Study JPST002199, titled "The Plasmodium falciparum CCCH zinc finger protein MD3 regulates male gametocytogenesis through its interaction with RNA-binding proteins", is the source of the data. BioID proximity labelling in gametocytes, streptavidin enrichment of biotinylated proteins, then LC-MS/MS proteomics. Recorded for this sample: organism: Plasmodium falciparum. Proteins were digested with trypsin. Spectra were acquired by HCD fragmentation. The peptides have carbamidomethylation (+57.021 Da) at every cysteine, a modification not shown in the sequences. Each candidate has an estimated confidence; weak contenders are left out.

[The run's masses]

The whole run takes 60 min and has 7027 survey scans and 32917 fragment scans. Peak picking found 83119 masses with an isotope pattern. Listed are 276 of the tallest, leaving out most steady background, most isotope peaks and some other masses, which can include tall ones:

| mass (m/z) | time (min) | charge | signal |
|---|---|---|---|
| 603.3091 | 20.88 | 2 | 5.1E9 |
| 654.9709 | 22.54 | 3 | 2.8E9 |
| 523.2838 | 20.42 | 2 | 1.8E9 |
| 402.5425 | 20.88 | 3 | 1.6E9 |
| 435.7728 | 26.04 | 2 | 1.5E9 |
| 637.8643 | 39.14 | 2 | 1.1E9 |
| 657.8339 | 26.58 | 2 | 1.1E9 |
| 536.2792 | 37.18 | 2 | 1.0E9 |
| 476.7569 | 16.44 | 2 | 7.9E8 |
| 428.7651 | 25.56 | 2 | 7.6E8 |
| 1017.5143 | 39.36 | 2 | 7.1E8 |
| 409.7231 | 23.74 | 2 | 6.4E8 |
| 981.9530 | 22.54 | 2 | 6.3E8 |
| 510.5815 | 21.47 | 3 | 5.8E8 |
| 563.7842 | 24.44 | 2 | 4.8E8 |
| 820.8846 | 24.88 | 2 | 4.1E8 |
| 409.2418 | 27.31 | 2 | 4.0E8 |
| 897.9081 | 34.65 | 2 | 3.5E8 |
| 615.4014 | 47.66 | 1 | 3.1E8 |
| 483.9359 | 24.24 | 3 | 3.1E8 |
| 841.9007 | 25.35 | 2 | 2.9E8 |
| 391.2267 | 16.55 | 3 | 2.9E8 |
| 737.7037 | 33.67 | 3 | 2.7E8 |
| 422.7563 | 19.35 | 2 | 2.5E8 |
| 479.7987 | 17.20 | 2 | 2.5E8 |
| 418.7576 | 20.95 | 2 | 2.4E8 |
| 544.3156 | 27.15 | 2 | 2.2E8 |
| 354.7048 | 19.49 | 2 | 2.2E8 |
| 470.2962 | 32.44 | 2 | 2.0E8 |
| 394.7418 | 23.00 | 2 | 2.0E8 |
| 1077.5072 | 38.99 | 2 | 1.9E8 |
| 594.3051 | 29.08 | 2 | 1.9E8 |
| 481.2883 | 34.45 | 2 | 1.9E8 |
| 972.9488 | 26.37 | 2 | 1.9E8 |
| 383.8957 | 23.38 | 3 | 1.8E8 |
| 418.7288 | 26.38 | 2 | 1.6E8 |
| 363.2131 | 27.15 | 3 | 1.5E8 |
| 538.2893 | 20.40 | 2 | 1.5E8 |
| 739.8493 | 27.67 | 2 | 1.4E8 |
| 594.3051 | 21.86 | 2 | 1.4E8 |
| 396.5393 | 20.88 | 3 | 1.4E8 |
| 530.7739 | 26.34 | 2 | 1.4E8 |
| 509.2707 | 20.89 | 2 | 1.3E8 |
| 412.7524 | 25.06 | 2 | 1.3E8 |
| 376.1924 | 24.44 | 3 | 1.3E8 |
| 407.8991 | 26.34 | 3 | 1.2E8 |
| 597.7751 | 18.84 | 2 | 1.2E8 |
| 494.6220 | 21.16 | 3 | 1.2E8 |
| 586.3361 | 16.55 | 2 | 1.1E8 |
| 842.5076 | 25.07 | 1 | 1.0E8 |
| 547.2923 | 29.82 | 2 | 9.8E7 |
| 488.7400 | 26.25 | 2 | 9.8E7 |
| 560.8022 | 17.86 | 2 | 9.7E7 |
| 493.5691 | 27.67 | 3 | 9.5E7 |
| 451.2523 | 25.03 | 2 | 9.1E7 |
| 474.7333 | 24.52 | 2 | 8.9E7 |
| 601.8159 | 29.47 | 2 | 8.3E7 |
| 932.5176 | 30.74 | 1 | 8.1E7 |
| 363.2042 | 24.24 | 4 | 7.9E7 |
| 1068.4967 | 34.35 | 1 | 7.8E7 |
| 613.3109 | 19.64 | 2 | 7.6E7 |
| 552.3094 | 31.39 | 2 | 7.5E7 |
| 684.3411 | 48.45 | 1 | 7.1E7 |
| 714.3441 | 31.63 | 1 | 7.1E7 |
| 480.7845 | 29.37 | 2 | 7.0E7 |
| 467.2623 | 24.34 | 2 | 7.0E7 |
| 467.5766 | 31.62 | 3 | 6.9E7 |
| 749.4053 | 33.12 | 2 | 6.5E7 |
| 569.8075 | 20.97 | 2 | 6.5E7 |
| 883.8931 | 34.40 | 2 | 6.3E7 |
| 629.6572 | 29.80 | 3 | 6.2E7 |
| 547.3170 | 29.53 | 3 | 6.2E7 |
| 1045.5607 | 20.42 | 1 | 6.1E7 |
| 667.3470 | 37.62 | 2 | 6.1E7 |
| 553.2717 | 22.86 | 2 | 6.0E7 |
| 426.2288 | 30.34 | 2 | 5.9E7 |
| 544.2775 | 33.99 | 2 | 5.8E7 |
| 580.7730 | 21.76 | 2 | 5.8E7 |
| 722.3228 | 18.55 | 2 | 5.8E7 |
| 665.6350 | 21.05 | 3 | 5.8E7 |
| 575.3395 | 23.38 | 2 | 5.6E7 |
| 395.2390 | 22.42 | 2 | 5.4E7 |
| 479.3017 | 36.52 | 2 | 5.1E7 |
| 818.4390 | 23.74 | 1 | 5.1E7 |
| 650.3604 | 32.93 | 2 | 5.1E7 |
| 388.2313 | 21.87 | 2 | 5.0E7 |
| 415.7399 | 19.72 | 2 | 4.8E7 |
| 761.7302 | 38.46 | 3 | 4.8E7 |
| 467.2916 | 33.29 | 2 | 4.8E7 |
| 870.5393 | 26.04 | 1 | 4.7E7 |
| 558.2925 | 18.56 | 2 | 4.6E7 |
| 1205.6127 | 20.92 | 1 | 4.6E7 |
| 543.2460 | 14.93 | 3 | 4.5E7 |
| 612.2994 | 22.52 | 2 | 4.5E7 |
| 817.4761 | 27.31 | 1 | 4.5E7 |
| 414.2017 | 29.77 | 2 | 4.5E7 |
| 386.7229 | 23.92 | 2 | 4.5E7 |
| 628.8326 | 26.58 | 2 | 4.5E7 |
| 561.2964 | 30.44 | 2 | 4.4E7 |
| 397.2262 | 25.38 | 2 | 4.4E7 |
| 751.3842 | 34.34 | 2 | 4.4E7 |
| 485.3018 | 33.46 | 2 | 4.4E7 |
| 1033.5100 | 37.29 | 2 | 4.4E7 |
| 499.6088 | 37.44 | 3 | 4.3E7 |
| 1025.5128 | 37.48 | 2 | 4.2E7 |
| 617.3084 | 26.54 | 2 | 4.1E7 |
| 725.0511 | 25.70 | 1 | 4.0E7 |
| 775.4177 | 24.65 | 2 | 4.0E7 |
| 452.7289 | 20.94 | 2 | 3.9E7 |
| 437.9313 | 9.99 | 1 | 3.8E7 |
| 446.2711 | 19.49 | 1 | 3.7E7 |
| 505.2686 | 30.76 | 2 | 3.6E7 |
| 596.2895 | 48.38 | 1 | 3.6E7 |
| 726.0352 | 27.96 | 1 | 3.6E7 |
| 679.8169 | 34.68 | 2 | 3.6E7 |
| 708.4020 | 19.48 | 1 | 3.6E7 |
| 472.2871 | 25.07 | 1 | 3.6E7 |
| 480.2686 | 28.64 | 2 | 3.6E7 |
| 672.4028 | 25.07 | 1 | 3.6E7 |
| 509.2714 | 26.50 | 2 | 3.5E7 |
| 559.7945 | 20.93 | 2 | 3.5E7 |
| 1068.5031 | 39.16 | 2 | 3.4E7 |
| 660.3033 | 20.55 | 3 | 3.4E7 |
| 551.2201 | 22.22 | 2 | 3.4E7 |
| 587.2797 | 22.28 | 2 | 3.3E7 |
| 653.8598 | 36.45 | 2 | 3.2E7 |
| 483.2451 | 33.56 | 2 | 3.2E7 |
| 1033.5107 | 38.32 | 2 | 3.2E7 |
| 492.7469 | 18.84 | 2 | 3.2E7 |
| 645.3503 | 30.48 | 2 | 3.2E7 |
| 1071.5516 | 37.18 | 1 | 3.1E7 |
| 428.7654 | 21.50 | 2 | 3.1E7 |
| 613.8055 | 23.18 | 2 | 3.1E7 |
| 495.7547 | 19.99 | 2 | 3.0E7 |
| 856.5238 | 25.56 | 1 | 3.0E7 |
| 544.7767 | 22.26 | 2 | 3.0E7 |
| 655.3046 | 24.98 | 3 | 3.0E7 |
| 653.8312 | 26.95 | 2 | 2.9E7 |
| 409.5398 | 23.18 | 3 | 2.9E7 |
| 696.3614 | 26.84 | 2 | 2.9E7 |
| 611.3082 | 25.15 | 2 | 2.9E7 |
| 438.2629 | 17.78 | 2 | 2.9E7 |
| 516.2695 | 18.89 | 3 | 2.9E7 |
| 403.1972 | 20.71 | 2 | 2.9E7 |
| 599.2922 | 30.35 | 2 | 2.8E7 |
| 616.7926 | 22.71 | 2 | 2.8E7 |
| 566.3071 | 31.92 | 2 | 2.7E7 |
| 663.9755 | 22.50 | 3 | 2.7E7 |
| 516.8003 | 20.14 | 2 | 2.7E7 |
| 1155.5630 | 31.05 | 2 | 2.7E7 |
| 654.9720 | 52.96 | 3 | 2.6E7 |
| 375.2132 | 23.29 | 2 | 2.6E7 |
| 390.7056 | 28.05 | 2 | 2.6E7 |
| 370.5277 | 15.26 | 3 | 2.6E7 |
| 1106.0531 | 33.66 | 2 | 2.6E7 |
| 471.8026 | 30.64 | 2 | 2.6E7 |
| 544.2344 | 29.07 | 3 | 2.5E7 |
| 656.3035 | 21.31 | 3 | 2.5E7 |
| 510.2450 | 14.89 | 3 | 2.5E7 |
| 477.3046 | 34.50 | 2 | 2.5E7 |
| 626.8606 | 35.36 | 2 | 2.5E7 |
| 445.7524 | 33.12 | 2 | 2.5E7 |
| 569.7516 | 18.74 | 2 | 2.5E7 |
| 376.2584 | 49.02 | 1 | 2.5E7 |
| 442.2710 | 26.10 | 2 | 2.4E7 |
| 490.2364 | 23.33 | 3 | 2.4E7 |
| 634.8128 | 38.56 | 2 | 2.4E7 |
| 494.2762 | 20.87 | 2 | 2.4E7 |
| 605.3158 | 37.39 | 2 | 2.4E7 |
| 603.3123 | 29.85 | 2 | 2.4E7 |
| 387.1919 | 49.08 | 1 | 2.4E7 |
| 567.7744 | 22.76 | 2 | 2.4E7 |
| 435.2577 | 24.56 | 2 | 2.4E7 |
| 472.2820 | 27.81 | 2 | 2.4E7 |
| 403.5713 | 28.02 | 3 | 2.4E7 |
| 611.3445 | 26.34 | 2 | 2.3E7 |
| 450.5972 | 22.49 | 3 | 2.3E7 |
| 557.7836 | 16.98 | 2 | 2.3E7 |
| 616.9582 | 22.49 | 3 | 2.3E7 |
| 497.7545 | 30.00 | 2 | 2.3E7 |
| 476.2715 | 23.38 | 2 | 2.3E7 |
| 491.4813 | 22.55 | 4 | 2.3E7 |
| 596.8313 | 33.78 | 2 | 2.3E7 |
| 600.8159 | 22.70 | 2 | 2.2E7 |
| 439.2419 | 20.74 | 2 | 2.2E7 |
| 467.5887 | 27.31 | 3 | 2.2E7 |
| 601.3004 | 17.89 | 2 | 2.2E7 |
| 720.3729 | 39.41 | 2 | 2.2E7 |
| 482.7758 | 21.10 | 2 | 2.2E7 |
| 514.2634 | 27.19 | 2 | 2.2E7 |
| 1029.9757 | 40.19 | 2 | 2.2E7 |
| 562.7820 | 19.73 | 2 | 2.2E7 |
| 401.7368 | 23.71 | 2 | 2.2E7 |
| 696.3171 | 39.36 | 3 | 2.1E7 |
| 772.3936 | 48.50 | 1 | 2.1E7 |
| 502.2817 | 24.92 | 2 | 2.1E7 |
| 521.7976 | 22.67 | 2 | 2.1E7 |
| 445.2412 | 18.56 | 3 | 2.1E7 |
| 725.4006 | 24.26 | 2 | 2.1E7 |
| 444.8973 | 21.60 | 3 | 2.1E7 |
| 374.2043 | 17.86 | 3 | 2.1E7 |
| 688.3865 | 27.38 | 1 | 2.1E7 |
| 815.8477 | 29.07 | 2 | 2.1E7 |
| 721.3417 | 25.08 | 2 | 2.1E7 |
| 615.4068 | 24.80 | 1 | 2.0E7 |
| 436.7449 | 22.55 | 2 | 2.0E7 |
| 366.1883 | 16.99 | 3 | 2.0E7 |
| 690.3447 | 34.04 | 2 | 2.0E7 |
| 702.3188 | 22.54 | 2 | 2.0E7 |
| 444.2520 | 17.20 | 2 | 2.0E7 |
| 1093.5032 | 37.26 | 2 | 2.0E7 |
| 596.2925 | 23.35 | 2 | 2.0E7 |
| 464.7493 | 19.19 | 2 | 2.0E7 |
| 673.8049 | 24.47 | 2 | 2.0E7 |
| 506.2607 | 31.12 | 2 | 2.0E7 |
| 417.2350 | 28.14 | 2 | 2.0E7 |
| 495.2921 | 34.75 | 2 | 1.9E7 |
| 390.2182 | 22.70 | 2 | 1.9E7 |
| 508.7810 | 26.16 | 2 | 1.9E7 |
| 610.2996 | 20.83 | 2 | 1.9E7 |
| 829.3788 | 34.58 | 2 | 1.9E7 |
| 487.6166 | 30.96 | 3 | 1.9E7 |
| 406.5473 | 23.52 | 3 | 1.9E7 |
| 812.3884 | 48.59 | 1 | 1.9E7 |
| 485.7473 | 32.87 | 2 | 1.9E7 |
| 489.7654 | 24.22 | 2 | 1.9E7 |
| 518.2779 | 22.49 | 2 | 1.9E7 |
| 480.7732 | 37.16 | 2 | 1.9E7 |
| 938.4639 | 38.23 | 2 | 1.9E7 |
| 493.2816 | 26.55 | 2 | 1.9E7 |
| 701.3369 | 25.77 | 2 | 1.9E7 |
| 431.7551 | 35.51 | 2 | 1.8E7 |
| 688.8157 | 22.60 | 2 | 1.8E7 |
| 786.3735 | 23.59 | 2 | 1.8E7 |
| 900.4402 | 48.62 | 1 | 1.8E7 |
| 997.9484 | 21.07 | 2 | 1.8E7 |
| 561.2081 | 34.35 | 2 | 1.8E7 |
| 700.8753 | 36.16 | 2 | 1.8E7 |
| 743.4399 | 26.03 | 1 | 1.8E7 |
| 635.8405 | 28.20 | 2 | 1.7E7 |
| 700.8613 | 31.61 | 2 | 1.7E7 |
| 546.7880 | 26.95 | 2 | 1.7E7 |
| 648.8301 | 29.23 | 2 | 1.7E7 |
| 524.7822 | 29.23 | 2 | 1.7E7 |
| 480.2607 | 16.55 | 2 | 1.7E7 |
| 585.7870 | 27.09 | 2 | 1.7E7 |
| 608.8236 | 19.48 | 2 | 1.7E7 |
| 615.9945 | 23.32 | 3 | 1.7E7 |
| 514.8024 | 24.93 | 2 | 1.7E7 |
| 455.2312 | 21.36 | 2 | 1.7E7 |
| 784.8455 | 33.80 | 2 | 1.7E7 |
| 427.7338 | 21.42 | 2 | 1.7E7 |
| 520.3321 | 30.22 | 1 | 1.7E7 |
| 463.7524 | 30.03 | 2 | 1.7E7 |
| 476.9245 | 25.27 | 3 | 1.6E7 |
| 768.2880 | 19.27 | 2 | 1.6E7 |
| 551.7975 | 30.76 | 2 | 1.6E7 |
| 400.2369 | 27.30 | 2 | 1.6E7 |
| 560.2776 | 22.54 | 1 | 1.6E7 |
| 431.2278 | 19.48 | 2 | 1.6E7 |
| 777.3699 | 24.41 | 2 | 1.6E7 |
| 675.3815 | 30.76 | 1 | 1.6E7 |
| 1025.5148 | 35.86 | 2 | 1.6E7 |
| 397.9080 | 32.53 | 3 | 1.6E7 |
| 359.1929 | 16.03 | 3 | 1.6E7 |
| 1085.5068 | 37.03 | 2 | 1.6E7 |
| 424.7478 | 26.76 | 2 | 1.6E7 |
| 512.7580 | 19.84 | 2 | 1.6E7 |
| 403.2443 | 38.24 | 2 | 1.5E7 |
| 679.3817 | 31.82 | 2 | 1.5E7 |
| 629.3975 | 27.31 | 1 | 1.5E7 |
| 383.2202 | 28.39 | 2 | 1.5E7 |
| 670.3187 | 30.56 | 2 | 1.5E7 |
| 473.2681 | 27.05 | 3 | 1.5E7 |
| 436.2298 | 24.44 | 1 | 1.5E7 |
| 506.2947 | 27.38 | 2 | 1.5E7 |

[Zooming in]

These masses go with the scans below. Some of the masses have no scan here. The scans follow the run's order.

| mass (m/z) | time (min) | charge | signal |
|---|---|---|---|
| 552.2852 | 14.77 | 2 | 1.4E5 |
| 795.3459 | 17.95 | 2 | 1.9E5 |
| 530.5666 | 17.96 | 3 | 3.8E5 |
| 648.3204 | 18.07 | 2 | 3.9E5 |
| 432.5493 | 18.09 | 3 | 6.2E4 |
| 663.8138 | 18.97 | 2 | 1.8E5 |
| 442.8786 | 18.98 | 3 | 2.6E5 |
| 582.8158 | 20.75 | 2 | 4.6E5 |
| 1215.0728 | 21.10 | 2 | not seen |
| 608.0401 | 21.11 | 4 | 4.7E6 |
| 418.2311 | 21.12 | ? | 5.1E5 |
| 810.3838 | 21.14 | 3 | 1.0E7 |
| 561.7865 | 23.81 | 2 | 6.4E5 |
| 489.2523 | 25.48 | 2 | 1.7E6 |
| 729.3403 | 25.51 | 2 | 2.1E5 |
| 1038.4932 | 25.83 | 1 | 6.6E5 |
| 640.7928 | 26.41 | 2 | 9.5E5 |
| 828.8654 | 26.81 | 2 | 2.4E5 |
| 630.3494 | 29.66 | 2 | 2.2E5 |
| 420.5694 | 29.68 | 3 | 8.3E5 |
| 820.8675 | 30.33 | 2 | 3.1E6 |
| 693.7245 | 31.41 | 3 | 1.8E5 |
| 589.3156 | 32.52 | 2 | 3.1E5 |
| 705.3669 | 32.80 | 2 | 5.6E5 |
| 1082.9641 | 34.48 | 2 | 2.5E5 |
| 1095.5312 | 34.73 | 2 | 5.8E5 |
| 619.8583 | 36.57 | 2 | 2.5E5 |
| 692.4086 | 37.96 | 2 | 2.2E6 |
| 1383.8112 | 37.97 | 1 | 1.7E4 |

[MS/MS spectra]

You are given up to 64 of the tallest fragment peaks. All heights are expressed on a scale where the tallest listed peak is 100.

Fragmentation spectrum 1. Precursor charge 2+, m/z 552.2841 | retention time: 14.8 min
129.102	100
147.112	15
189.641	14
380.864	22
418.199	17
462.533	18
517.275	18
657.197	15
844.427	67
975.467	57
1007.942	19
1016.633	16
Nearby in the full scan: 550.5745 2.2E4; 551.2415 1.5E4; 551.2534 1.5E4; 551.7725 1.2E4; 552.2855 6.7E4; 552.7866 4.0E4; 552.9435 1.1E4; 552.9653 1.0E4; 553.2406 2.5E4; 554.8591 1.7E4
Marked peaks: y3 418.20, y4 517.28, y7 844.43, y8 975.47
Peptide candidates:
* KMNNVVNER (confident, 99%)

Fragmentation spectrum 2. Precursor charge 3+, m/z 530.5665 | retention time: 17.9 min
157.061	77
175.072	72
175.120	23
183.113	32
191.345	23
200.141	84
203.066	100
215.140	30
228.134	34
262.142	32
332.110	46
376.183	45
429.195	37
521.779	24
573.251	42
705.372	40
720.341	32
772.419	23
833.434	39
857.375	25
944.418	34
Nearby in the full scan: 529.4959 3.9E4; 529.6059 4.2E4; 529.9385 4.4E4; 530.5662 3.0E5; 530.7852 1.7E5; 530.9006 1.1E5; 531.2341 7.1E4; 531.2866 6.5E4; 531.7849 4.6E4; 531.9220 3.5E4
Marked peaks: y2 262.14, y3 376.18, y6 720.34, y7 2+ 429.20, y8 944.42, y10 2+ 573.25, b2 203.07, b3 332.11, a2 175.07, internal LN-CO 200.14, internal LN 228.13
Peptide candidates:
* SDELNSSHNVMNDK (confident, 99%)

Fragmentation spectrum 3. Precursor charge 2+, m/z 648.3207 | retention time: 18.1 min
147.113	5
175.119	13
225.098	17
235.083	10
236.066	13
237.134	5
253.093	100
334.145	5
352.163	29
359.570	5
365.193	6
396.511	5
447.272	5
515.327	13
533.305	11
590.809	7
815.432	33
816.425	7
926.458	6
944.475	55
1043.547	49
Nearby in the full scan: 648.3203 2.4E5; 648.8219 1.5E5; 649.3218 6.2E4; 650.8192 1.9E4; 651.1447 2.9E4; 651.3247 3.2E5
Marked peaks: y1 175.12, y4 515.33, y7 815.43, y8 944.48, y9 1043.55, y10 2+ 590.81, b2 253.09, b3 352.16, y8-H2O 926.46, b2-H2O 235.08, b3-H2O 334.15, a2 225.10, internal HV 237.13
Peptide candidates:
* DHVEGQDQLVR (confident, 99%)

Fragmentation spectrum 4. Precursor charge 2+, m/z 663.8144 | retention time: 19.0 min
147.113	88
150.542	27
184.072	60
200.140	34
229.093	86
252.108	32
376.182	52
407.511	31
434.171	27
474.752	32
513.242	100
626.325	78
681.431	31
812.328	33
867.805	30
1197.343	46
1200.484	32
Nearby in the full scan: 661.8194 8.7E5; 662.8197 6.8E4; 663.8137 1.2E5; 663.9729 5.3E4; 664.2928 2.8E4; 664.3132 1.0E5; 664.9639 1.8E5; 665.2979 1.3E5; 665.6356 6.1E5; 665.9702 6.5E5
Marked peaks: y1 147.11, y3 376.18, y4 513.24, y5 626.33, b2 229.09, internal HN 252.11
Peptide candidates:
* NNMNNIIHNDK (confident, 99%)

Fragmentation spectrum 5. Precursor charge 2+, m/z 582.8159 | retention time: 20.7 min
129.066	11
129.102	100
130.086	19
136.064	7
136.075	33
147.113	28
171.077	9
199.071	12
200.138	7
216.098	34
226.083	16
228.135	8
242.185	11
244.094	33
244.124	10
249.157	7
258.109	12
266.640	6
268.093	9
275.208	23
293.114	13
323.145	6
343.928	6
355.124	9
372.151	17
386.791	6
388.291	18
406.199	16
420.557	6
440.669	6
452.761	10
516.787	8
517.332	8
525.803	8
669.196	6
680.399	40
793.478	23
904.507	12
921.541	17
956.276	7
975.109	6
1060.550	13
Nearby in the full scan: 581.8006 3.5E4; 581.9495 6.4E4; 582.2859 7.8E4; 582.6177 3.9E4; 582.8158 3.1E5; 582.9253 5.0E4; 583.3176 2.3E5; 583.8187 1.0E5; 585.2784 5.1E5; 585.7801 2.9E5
Marked peaks: y1 147.11, y2 275.21, y3 388.29, y4 517.33, y5 680.40, y6 793.48, y7 921.54, y8 2+ 525.80, b2 244.09, b3 372.15, y1-H2O 129.10, y1-NH3 130.09, y7-NH3 904.51, y7-NH3 2+ 452.76, y8-H2O 2+ 516.79, b2-H2O 226.08, b3-NH3 355.12, a2 216.10, internal LK 242.19, internal EQ 258.11, internal YE 293.11, internal LYE 406.20, imm(Y) 136.08
Peptide candidates:
* NEQLYELKK (confident, 99%)

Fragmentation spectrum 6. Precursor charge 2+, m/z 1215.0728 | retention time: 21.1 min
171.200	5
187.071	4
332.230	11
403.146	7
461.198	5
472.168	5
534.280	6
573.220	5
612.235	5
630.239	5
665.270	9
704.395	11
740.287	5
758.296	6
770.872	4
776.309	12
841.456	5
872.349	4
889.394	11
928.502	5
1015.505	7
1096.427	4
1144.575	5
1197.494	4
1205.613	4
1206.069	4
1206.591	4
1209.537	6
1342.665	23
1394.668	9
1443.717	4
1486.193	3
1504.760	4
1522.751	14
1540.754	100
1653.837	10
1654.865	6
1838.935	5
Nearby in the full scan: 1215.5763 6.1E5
Marked peaks: y3 332.23, y5 534.28, y7 704.40, y8 841.46, y9 928.50, y10 1015.51, y11 1144.58, y13 1342.67, y14 1443.72, y15 1540.75, y15 2+ 770.87, y16 1653.84, y18 1838.94, b2 187.07, b4 403.15, b8 776.31, b9 889.39, y15-H2O 1522.75, b5-H2O 472.17, b6-H2O 573.22, b7-H2O 630.24, b8-H2O 758.30, b9-NH3 872.35, parent-H2O 2+ 1206.07
Peptide candidates:
* DAESSTGQIPTPTESSHGISDGKK (confident, 99%)

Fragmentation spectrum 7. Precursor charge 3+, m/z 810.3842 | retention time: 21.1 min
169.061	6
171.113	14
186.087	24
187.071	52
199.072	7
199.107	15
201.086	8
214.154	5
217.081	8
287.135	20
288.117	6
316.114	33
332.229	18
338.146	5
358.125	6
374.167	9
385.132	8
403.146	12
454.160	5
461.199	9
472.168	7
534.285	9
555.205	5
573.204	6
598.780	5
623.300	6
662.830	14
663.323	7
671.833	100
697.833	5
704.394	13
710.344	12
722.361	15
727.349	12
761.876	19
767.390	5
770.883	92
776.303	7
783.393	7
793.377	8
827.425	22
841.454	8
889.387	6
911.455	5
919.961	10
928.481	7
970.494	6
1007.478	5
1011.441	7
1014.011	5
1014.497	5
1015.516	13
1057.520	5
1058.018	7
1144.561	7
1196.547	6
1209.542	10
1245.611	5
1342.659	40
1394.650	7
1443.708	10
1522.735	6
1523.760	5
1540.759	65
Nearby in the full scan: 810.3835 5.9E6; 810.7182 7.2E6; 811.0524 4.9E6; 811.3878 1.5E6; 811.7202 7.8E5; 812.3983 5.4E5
Same neutral mass as scan 6, at another charge and at about the same time. Recurring here: that scan's y8, y9, y10, y11, y13, y14, y15 and y15 2+.
Marked peaks: y3 332.23, y5 534.29, y7 704.39, y8 841.45, y9 928.48, y10 1015.52, y11 1144.56, y12 1245.61, y12 2+ 623.30, y13 1342.66, y13 2+ 671.83, y14 1443.71, y14 2+ 722.36, y15 1540.76, y15 2+ 770.88, y16 2+ 827.43, y18 2+ 919.96, y19 2+ 970.49, y20 2+ 1014.01, y21 2+ 1057.52, b2 187.07, b3 316.11, b4 403.15, b8 776.30, b9 889.39, y9-NH3 911.46, y13-H2O 2+ 662.83, y13-NH3 2+ 663.32, y15-H2O 1522.74, y15-H2O 2+ 761.88, b2-H2O 169.06, b4-H2O 385.13, b5-H2O 472.17, a3 288.12, internal GI 171.11, internal GQ 186.09, internal ES-H2O 199.07, internal PT 199.11, internal AE 201.09, internal ES 217.08, internal TGQ 287.14, internal STGQ 374.17, y21 2+ 13C 1058.02
Peptide candidates:
* DAESSTGQIPTPTESSHGISDGKK (confident, 99%)

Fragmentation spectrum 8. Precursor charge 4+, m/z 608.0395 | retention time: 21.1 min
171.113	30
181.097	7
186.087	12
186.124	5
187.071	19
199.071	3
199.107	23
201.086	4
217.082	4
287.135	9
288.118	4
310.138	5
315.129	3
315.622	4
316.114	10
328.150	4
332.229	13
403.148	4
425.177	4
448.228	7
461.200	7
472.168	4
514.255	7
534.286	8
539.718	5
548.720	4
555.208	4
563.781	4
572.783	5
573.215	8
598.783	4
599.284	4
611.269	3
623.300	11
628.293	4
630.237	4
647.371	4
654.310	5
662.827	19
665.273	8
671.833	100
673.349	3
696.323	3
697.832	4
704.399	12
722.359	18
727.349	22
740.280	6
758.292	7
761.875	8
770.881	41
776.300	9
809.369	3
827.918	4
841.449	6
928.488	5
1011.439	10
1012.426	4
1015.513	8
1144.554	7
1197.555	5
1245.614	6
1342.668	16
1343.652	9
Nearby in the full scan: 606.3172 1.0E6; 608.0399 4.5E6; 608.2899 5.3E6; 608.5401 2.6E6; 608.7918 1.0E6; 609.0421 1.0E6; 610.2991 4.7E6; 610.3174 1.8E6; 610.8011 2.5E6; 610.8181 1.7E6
Same neutral mass as scan 7, at another charge and at about the same time. Recurring here: scan 7's y10, y11, y12, y12 2+, y13, y13 2+, y14 2+ and y15 2+.
Marked peaks: y3 332.23, y5 534.29, y6 647.37, y7 704.40, y8 841.45, y9 928.49, y10 1015.51, y11 1144.55, y11 2+ 572.78, y12 1245.61, y12 2+ 623.30, y13 1342.67, y13 2+ 671.83, y13 3+ 448.23, y14 2+ 722.36, y15 2+ 770.88, y15 3+ 514.26, b2 187.07, b3 316.11, b4 403.15, b8 776.30, y11-H2O 2+ 563.78, y13-H2O 2+ 662.83, y15-H2O 2+ 761.88, b5-H2O 472.17, b6-H2O 573.22, b7-H2O 630.24, b8-H2O 758.29, a3 288.12, internal GI 171.11, internal PT-H2O 181.10, internal GQ 186.09, internal GK 186.12, internal ES-H2O 199.07, internal PT 199.11, internal AE 201.09, internal ES 217.08, internal TGQ 287.14, internal PTE-H2O 310.14, internal PTE 328.15
Peptide candidates:
* DAESSTGQIPTPTESSHGISDGKK (confident, 99%)

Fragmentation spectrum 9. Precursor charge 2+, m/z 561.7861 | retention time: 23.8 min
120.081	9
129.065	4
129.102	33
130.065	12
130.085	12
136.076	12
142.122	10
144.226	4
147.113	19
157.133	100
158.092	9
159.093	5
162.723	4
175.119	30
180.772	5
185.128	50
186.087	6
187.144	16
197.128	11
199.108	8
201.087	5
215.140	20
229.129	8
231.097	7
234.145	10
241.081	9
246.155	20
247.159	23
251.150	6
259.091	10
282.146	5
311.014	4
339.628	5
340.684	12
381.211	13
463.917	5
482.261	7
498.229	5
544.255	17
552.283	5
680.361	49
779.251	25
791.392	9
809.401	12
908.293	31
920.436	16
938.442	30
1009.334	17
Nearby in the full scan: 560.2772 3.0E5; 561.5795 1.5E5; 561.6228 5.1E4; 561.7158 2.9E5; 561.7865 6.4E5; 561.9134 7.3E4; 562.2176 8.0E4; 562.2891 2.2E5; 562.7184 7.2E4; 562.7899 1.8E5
Marked peaks: y1 147.11, y2 234.15, y3 381.21, y4 482.26, y6 680.36, y6 2+ 340.68, y7 809.40, y8 938.44, b2 185.13, y1-H2O 129.10, y1-NH3 130.09, y7-H2O 791.39, y8-H2O 920.44, a2 157.13, internal PT 199.11, internal EE-CO 231.10, internal EE-H2O 241.08, internal EE 259.09, imm(F) 120.08
Peptide candidates:
* ALEEPTTFSK (confident, 99%)

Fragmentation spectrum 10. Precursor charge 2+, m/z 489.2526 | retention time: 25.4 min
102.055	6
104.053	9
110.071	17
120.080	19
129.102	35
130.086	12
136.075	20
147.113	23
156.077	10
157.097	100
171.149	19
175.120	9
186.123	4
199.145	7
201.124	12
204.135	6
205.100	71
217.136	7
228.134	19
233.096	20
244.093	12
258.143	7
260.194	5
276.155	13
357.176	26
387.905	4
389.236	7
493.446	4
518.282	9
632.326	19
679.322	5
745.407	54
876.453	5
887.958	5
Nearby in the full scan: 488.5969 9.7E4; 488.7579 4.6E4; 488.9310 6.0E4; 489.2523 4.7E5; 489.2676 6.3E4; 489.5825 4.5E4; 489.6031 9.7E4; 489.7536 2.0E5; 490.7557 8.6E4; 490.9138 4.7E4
Marked peaks: y1 147.11, y2 276.16, y3 389.24, y4 518.28, y5 632.33, y6 745.41, y7 876.45, b2 233.10, y1-H2O 129.10, y1-NH3 130.09, y2-H2O 258.14, a2 205.10, internal LN 228.13, internal NE 244.09, internal LNE 357.18, imm(E) 102.06, imm(M) 104.05
Peptide candidates:
* TMLNEIEK (confident, 99%)

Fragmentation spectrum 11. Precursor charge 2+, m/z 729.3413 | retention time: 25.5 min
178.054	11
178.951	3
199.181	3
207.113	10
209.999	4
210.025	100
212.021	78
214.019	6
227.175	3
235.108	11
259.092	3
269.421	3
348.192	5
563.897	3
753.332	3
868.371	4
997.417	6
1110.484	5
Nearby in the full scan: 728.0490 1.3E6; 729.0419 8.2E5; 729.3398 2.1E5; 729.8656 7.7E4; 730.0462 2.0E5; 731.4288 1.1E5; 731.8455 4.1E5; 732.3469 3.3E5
Marked peaks: y8 753.33, y9 868.37, y10 997.42, y11 1110.48, b2 235.11, b3 348.19, a2 207.11
Peptide candidates:
* SFIIEDSNSSSSGK (fairly confident, 90%)

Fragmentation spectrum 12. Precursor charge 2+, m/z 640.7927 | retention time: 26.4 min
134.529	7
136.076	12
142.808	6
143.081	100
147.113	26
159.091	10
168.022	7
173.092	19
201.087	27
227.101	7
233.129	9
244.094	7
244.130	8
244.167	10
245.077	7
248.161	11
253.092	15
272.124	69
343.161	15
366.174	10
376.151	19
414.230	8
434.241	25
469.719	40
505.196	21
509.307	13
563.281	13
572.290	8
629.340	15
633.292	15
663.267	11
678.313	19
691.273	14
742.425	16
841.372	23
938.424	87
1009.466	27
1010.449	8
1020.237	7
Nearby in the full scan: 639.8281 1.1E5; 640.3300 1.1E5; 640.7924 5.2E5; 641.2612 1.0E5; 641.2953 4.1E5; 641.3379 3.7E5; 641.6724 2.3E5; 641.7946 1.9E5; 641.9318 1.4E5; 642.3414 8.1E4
Marked peaks: y1 147.11, y2 248.16, y3 434.24, y4 563.28, y5 678.31, y6 841.37, y7 938.42, y7 2+ 469.72, y8 1009.47, b2 143.08, b3 272.12, b4 343.16, a3 244.13, internal AE-CO 173.09, internal AE 201.09, internal DE 245.08, internal PYD 376.15, internal PYDE 505.20, internal PYDEW 691.27, imm(Y) 136.08, imm(W) 159.09
Peptide candidates:
* AAEAPYDEWTK (confident, 99%)

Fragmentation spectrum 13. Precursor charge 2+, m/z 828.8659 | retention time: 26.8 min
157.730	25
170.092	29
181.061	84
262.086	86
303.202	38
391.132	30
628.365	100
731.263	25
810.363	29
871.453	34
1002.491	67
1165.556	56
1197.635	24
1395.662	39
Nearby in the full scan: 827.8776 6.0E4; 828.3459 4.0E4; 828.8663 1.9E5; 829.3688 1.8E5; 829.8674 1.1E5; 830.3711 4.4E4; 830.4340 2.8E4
Marked peaks: y3 303.20, y6 628.37, y8 871.45, y9 1002.49, y10 1165.56, b2 262.09, b3 391.13
Peptide candidates:
* NM[+15.9949]ETYMNEPIDGVK (confident, 99%)

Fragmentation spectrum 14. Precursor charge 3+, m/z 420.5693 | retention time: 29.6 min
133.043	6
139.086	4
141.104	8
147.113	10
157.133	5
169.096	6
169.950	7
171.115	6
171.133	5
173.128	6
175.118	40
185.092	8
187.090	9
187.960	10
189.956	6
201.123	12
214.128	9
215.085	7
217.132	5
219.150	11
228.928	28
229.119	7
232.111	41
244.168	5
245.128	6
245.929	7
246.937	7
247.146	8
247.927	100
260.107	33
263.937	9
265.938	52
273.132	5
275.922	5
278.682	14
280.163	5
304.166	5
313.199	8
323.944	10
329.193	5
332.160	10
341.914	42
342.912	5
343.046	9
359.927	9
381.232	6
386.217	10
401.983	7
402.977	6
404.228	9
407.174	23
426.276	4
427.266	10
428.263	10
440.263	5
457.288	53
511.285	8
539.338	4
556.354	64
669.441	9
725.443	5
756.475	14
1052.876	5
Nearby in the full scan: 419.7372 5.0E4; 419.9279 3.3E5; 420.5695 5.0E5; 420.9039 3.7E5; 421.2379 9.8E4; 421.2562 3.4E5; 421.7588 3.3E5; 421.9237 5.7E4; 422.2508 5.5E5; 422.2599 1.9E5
Marked peaks: y1 147.11, y2 244.17, y4 457.29, y5 556.35, y5 2+ 278.68, y6 669.44, y7 756.48, y8 2+ 427.27, b2 260.11, b3 407.17, y4-NH3 440.26, a1 133.04, a2 232.11, internal VGR 313.20, internal FPS 332.16
Peptide candidates:
* CVFPSIVGRPK (confident, 99%)

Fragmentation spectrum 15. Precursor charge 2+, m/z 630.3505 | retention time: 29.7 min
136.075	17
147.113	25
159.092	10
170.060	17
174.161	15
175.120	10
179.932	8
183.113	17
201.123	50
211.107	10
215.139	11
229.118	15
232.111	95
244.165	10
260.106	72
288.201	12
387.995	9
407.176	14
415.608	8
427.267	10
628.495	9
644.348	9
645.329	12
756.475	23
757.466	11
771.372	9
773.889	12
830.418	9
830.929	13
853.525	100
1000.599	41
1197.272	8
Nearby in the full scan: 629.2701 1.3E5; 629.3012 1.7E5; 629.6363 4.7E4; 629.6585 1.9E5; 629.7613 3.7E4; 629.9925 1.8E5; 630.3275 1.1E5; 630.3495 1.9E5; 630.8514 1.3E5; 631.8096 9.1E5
Same neutral mass as scan 14, in a different charge state and at about the same time. Recurring here: that scan's b2, b3, y1, y2, y7 and y8 2+.
Marked peaks: y1 147.11, y2 244.17, y7 756.48, y8 853.53, y8 2+ 427.27, y9 1000.60, b2 260.11, b3 407.18, a2 232.11, internal SI-H2O 183.11, internal SI 201.12
Peptide candidates:
* CVFPSIVGRPK (confident, 99%)

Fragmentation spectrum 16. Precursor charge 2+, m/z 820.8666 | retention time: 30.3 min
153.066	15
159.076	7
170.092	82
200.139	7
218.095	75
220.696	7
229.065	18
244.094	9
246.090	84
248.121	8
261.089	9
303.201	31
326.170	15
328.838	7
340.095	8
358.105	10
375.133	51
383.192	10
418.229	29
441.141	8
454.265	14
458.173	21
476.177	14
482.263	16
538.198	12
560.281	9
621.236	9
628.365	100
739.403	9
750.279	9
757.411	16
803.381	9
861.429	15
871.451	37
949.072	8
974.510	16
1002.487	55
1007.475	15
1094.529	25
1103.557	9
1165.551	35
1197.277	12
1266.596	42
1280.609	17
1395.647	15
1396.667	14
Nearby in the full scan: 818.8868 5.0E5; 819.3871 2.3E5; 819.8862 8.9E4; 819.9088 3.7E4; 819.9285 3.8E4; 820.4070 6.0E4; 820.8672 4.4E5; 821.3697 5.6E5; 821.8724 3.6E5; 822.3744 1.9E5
Against scan 13, this peptide measures about 16.00 Da lighter. The peaks in common include that scan's y3, y6, y8, y9 and y10. Shifted by that mass: that scan's b2 to 246.09, b3 to 375.13.
Marked peaks: y3 303.20, y4 418.23, y6 628.37, y7 757.41, y8 871.45, y9 1002.49, y10 1165.55, y11 1266.60, y12 1395.65, b2 246.09, b3 375.13, b4 476.18, y7-H2O 739.40, b2-NH3 229.07, b3-NH3 358.11, b4-H2O 458.17, b5-H2O 621.24, a2 218.10, internal NE 244.09, internal ME 261.09, internal PID 326.17, internal PIDG 383.19, internal PIDGV 482.26, internal YMNE 538.20
Peptide candidates:
* NMETYMNEPIDGVK (confident, 99%)

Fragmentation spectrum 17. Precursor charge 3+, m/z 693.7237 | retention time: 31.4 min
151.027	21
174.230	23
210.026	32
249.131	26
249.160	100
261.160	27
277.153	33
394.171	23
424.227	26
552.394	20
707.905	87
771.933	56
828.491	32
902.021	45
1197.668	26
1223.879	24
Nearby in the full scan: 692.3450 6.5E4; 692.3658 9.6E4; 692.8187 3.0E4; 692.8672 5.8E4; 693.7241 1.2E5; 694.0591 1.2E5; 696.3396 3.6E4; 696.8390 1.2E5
Marked peaks: y14 2+ 707.91, y16 2+ 771.93, y17 2+ 828.49, y18 2+ 902.02, b2 277.15, b3 424.23, a2 249.16, internal IF 261.16
Peptide candidates:
* YIFLGAPGSGKGTQSLNLKK (tentative, 60%)

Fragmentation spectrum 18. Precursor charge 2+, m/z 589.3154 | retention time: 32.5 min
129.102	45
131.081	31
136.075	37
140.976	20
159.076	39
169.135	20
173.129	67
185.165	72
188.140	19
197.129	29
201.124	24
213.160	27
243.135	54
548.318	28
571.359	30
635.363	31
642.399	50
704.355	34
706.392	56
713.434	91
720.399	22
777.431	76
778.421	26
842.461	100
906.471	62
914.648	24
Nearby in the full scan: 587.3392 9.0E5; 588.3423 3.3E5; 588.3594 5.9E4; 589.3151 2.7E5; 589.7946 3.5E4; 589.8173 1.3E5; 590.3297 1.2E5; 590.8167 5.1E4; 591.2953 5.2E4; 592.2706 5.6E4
Marked peaks: y4 548.32, y6 706.39, y7 777.43, y8 906.47, b2 159.08, y5-CH4SO 571.36, y7-CH4SO 713.43, a2 131.08
Peptide candidates:
* SAIEAASM[+15.9949]ILR (confident, 99%)

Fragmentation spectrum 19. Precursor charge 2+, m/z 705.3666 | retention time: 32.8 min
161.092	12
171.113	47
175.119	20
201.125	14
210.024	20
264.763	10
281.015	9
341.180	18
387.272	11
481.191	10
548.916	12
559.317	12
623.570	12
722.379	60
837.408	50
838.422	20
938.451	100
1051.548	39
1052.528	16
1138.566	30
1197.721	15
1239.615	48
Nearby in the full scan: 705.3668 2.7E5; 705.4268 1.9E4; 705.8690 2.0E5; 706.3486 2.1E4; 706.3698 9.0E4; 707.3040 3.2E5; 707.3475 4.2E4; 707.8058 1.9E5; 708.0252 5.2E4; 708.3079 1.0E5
Marked peaks: y1 175.12, y3 387.27, y5 559.32, y6 722.38, y7 837.41, y8 938.45, y9 1051.55, y10 1138.57, y11 1239.62, b2 171.11, b4-H2O 341.18
Peptide candidates:
* AVTSLTDYGDVIR (confident, 99%)

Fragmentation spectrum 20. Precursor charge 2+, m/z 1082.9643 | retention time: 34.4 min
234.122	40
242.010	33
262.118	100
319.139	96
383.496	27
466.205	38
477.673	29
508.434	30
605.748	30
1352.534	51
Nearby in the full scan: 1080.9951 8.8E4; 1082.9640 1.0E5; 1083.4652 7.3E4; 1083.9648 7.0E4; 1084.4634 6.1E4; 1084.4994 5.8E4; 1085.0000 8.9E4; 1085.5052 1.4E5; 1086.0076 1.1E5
Marked peaks: y12 1352.53, b2 262.12, b3 319.14, b4 466.21, a2 234.12
Peptide candidates:
* NFGFVTFNNSEDAENAM[+15.9949]NK (tentative, 60%)

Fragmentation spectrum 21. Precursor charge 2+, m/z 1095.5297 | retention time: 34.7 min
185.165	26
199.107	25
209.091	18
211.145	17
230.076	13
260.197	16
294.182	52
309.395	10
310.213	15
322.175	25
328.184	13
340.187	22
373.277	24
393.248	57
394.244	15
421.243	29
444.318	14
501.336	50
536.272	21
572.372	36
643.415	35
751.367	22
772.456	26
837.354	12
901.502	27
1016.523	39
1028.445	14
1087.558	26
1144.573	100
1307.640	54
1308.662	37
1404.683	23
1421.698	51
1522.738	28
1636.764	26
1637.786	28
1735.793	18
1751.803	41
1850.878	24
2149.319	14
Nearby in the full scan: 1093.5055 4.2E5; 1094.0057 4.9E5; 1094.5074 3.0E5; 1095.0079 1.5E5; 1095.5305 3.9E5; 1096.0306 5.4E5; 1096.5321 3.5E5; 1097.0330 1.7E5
Marked peaks: y2 260.20, y3 373.28, y4 444.32, y5 501.34, y6 572.37, y7 643.42, y8 772.46, y9 901.50, y10 1016.52, y11 1087.56, y12 1144.57, y13 1307.64, y14 1421.70, y15 1522.74, y16 1636.76, y17 1751.80, y18 1850.88, b3 340.19, y14-NH3 1404.68, b2-H2O 209.09, b3-H2O 322.18, b4-H2O 421.24, b5-H2O 536.27, b7-H2O 751.37, a2 199.11, internal PI 211.15, internal DN 230.08, internal PIV 310.21, internal IVD 328.18
Peptide candidates:
* EPIVDNTNYGADEEAAGALLK (confident, 99%)

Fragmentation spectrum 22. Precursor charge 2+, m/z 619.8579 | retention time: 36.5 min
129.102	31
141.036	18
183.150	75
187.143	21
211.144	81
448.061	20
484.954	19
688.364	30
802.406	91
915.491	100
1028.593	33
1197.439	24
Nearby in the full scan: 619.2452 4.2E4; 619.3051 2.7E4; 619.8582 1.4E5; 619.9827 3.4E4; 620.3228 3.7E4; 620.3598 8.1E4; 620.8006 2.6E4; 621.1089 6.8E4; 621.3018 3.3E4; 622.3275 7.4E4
Marked peaks: y6 688.36, y7 802.41, y8 915.49, b2 211.14, a2 183.15
Peptide candidates:
* LPIINGVDLER (fairly confident, 90%)

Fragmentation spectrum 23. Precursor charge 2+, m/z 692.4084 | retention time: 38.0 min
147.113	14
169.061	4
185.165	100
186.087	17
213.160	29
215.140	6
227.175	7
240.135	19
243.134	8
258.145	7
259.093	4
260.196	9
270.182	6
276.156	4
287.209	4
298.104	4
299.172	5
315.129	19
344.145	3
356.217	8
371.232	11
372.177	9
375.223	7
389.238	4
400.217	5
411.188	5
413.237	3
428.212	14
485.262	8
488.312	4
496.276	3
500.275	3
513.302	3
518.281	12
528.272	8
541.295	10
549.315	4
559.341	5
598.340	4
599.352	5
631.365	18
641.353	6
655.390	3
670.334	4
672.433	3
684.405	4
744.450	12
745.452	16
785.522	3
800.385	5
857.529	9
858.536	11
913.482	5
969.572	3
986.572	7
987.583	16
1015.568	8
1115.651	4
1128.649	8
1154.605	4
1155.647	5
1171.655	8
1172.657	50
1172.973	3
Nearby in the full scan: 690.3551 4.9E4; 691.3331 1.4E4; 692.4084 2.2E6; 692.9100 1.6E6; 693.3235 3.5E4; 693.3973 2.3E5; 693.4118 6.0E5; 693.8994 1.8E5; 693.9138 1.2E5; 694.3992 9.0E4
Marked peaks: y1 147.11, y2 260.20, y3 389.24, y4 518.28, y5 631.37, y6 744.45, y7 857.53, y8 986.57, y10 1171.66, b2 213.16, b3 270.18, y3-H2O 371.23, y4-H2O 500.28, a2 185.17, internal IGQ 299.17, internal GQE 315.13, internal EII 356.22, internal IEE 372.18, internal IGQE 428.21, internal IIEE 485.26
Peptide candidates:
* VIGQEIIIEEIK (confident, 99%)

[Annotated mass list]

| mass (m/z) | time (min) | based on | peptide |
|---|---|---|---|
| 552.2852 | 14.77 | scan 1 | KMNNVVNER |
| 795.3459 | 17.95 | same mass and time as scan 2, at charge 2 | SDELNSSHNVMNDK |
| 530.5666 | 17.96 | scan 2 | SDELNSSHNVMNDK |
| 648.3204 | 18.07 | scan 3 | DHVEGQDQLVR |
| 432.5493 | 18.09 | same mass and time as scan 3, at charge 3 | DHVEGQDQLVR |
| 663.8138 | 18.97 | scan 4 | NNMNNIIHNDK |
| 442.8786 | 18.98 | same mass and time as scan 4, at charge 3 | NNMNNIIHNDK |
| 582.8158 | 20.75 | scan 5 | NEQLYELKK |
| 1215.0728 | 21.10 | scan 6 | DAESSTGQIPTPTESSHGISDGKK |
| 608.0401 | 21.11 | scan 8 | DAESSTGQIPTPTESSHGISDGKK |
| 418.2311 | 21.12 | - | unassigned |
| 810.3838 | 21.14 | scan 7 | DAESSTGQIPTPTESSHGISDGKK |
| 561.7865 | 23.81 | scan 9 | ALEEPTTFSK |
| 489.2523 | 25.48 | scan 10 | TMLNEIEK |
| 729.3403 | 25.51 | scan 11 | SFIIEDSNSSSSGK |
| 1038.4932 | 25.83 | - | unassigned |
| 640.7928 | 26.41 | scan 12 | AAEAPYDEWTK |
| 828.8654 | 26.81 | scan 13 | NM[+15.9949]ETYMNEPIDGVK |
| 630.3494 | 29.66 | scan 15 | CVFPSIVGRPK |
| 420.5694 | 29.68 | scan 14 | CVFPSIVGRPK |
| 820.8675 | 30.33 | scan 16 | NMETYMNEPIDGVK |
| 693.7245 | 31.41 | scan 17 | YIFLGAPGSGKGTQSLNLKK (uncertain) |
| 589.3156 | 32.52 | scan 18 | SAIEAASM[+15.9949]ILR |
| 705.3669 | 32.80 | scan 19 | AVTSLTDYGDVIR |
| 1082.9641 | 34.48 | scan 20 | NFGFVTFNNSEDAENAM[+15.9949]NK (uncertain) |
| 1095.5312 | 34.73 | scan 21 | EPIVDNTNYGADEEAAGALLK |
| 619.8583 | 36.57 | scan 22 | LPIINGVDLER |
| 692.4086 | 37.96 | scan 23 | VIGQEIIIEEIK |
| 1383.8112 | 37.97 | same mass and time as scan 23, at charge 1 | VIGQEIIIEEIK |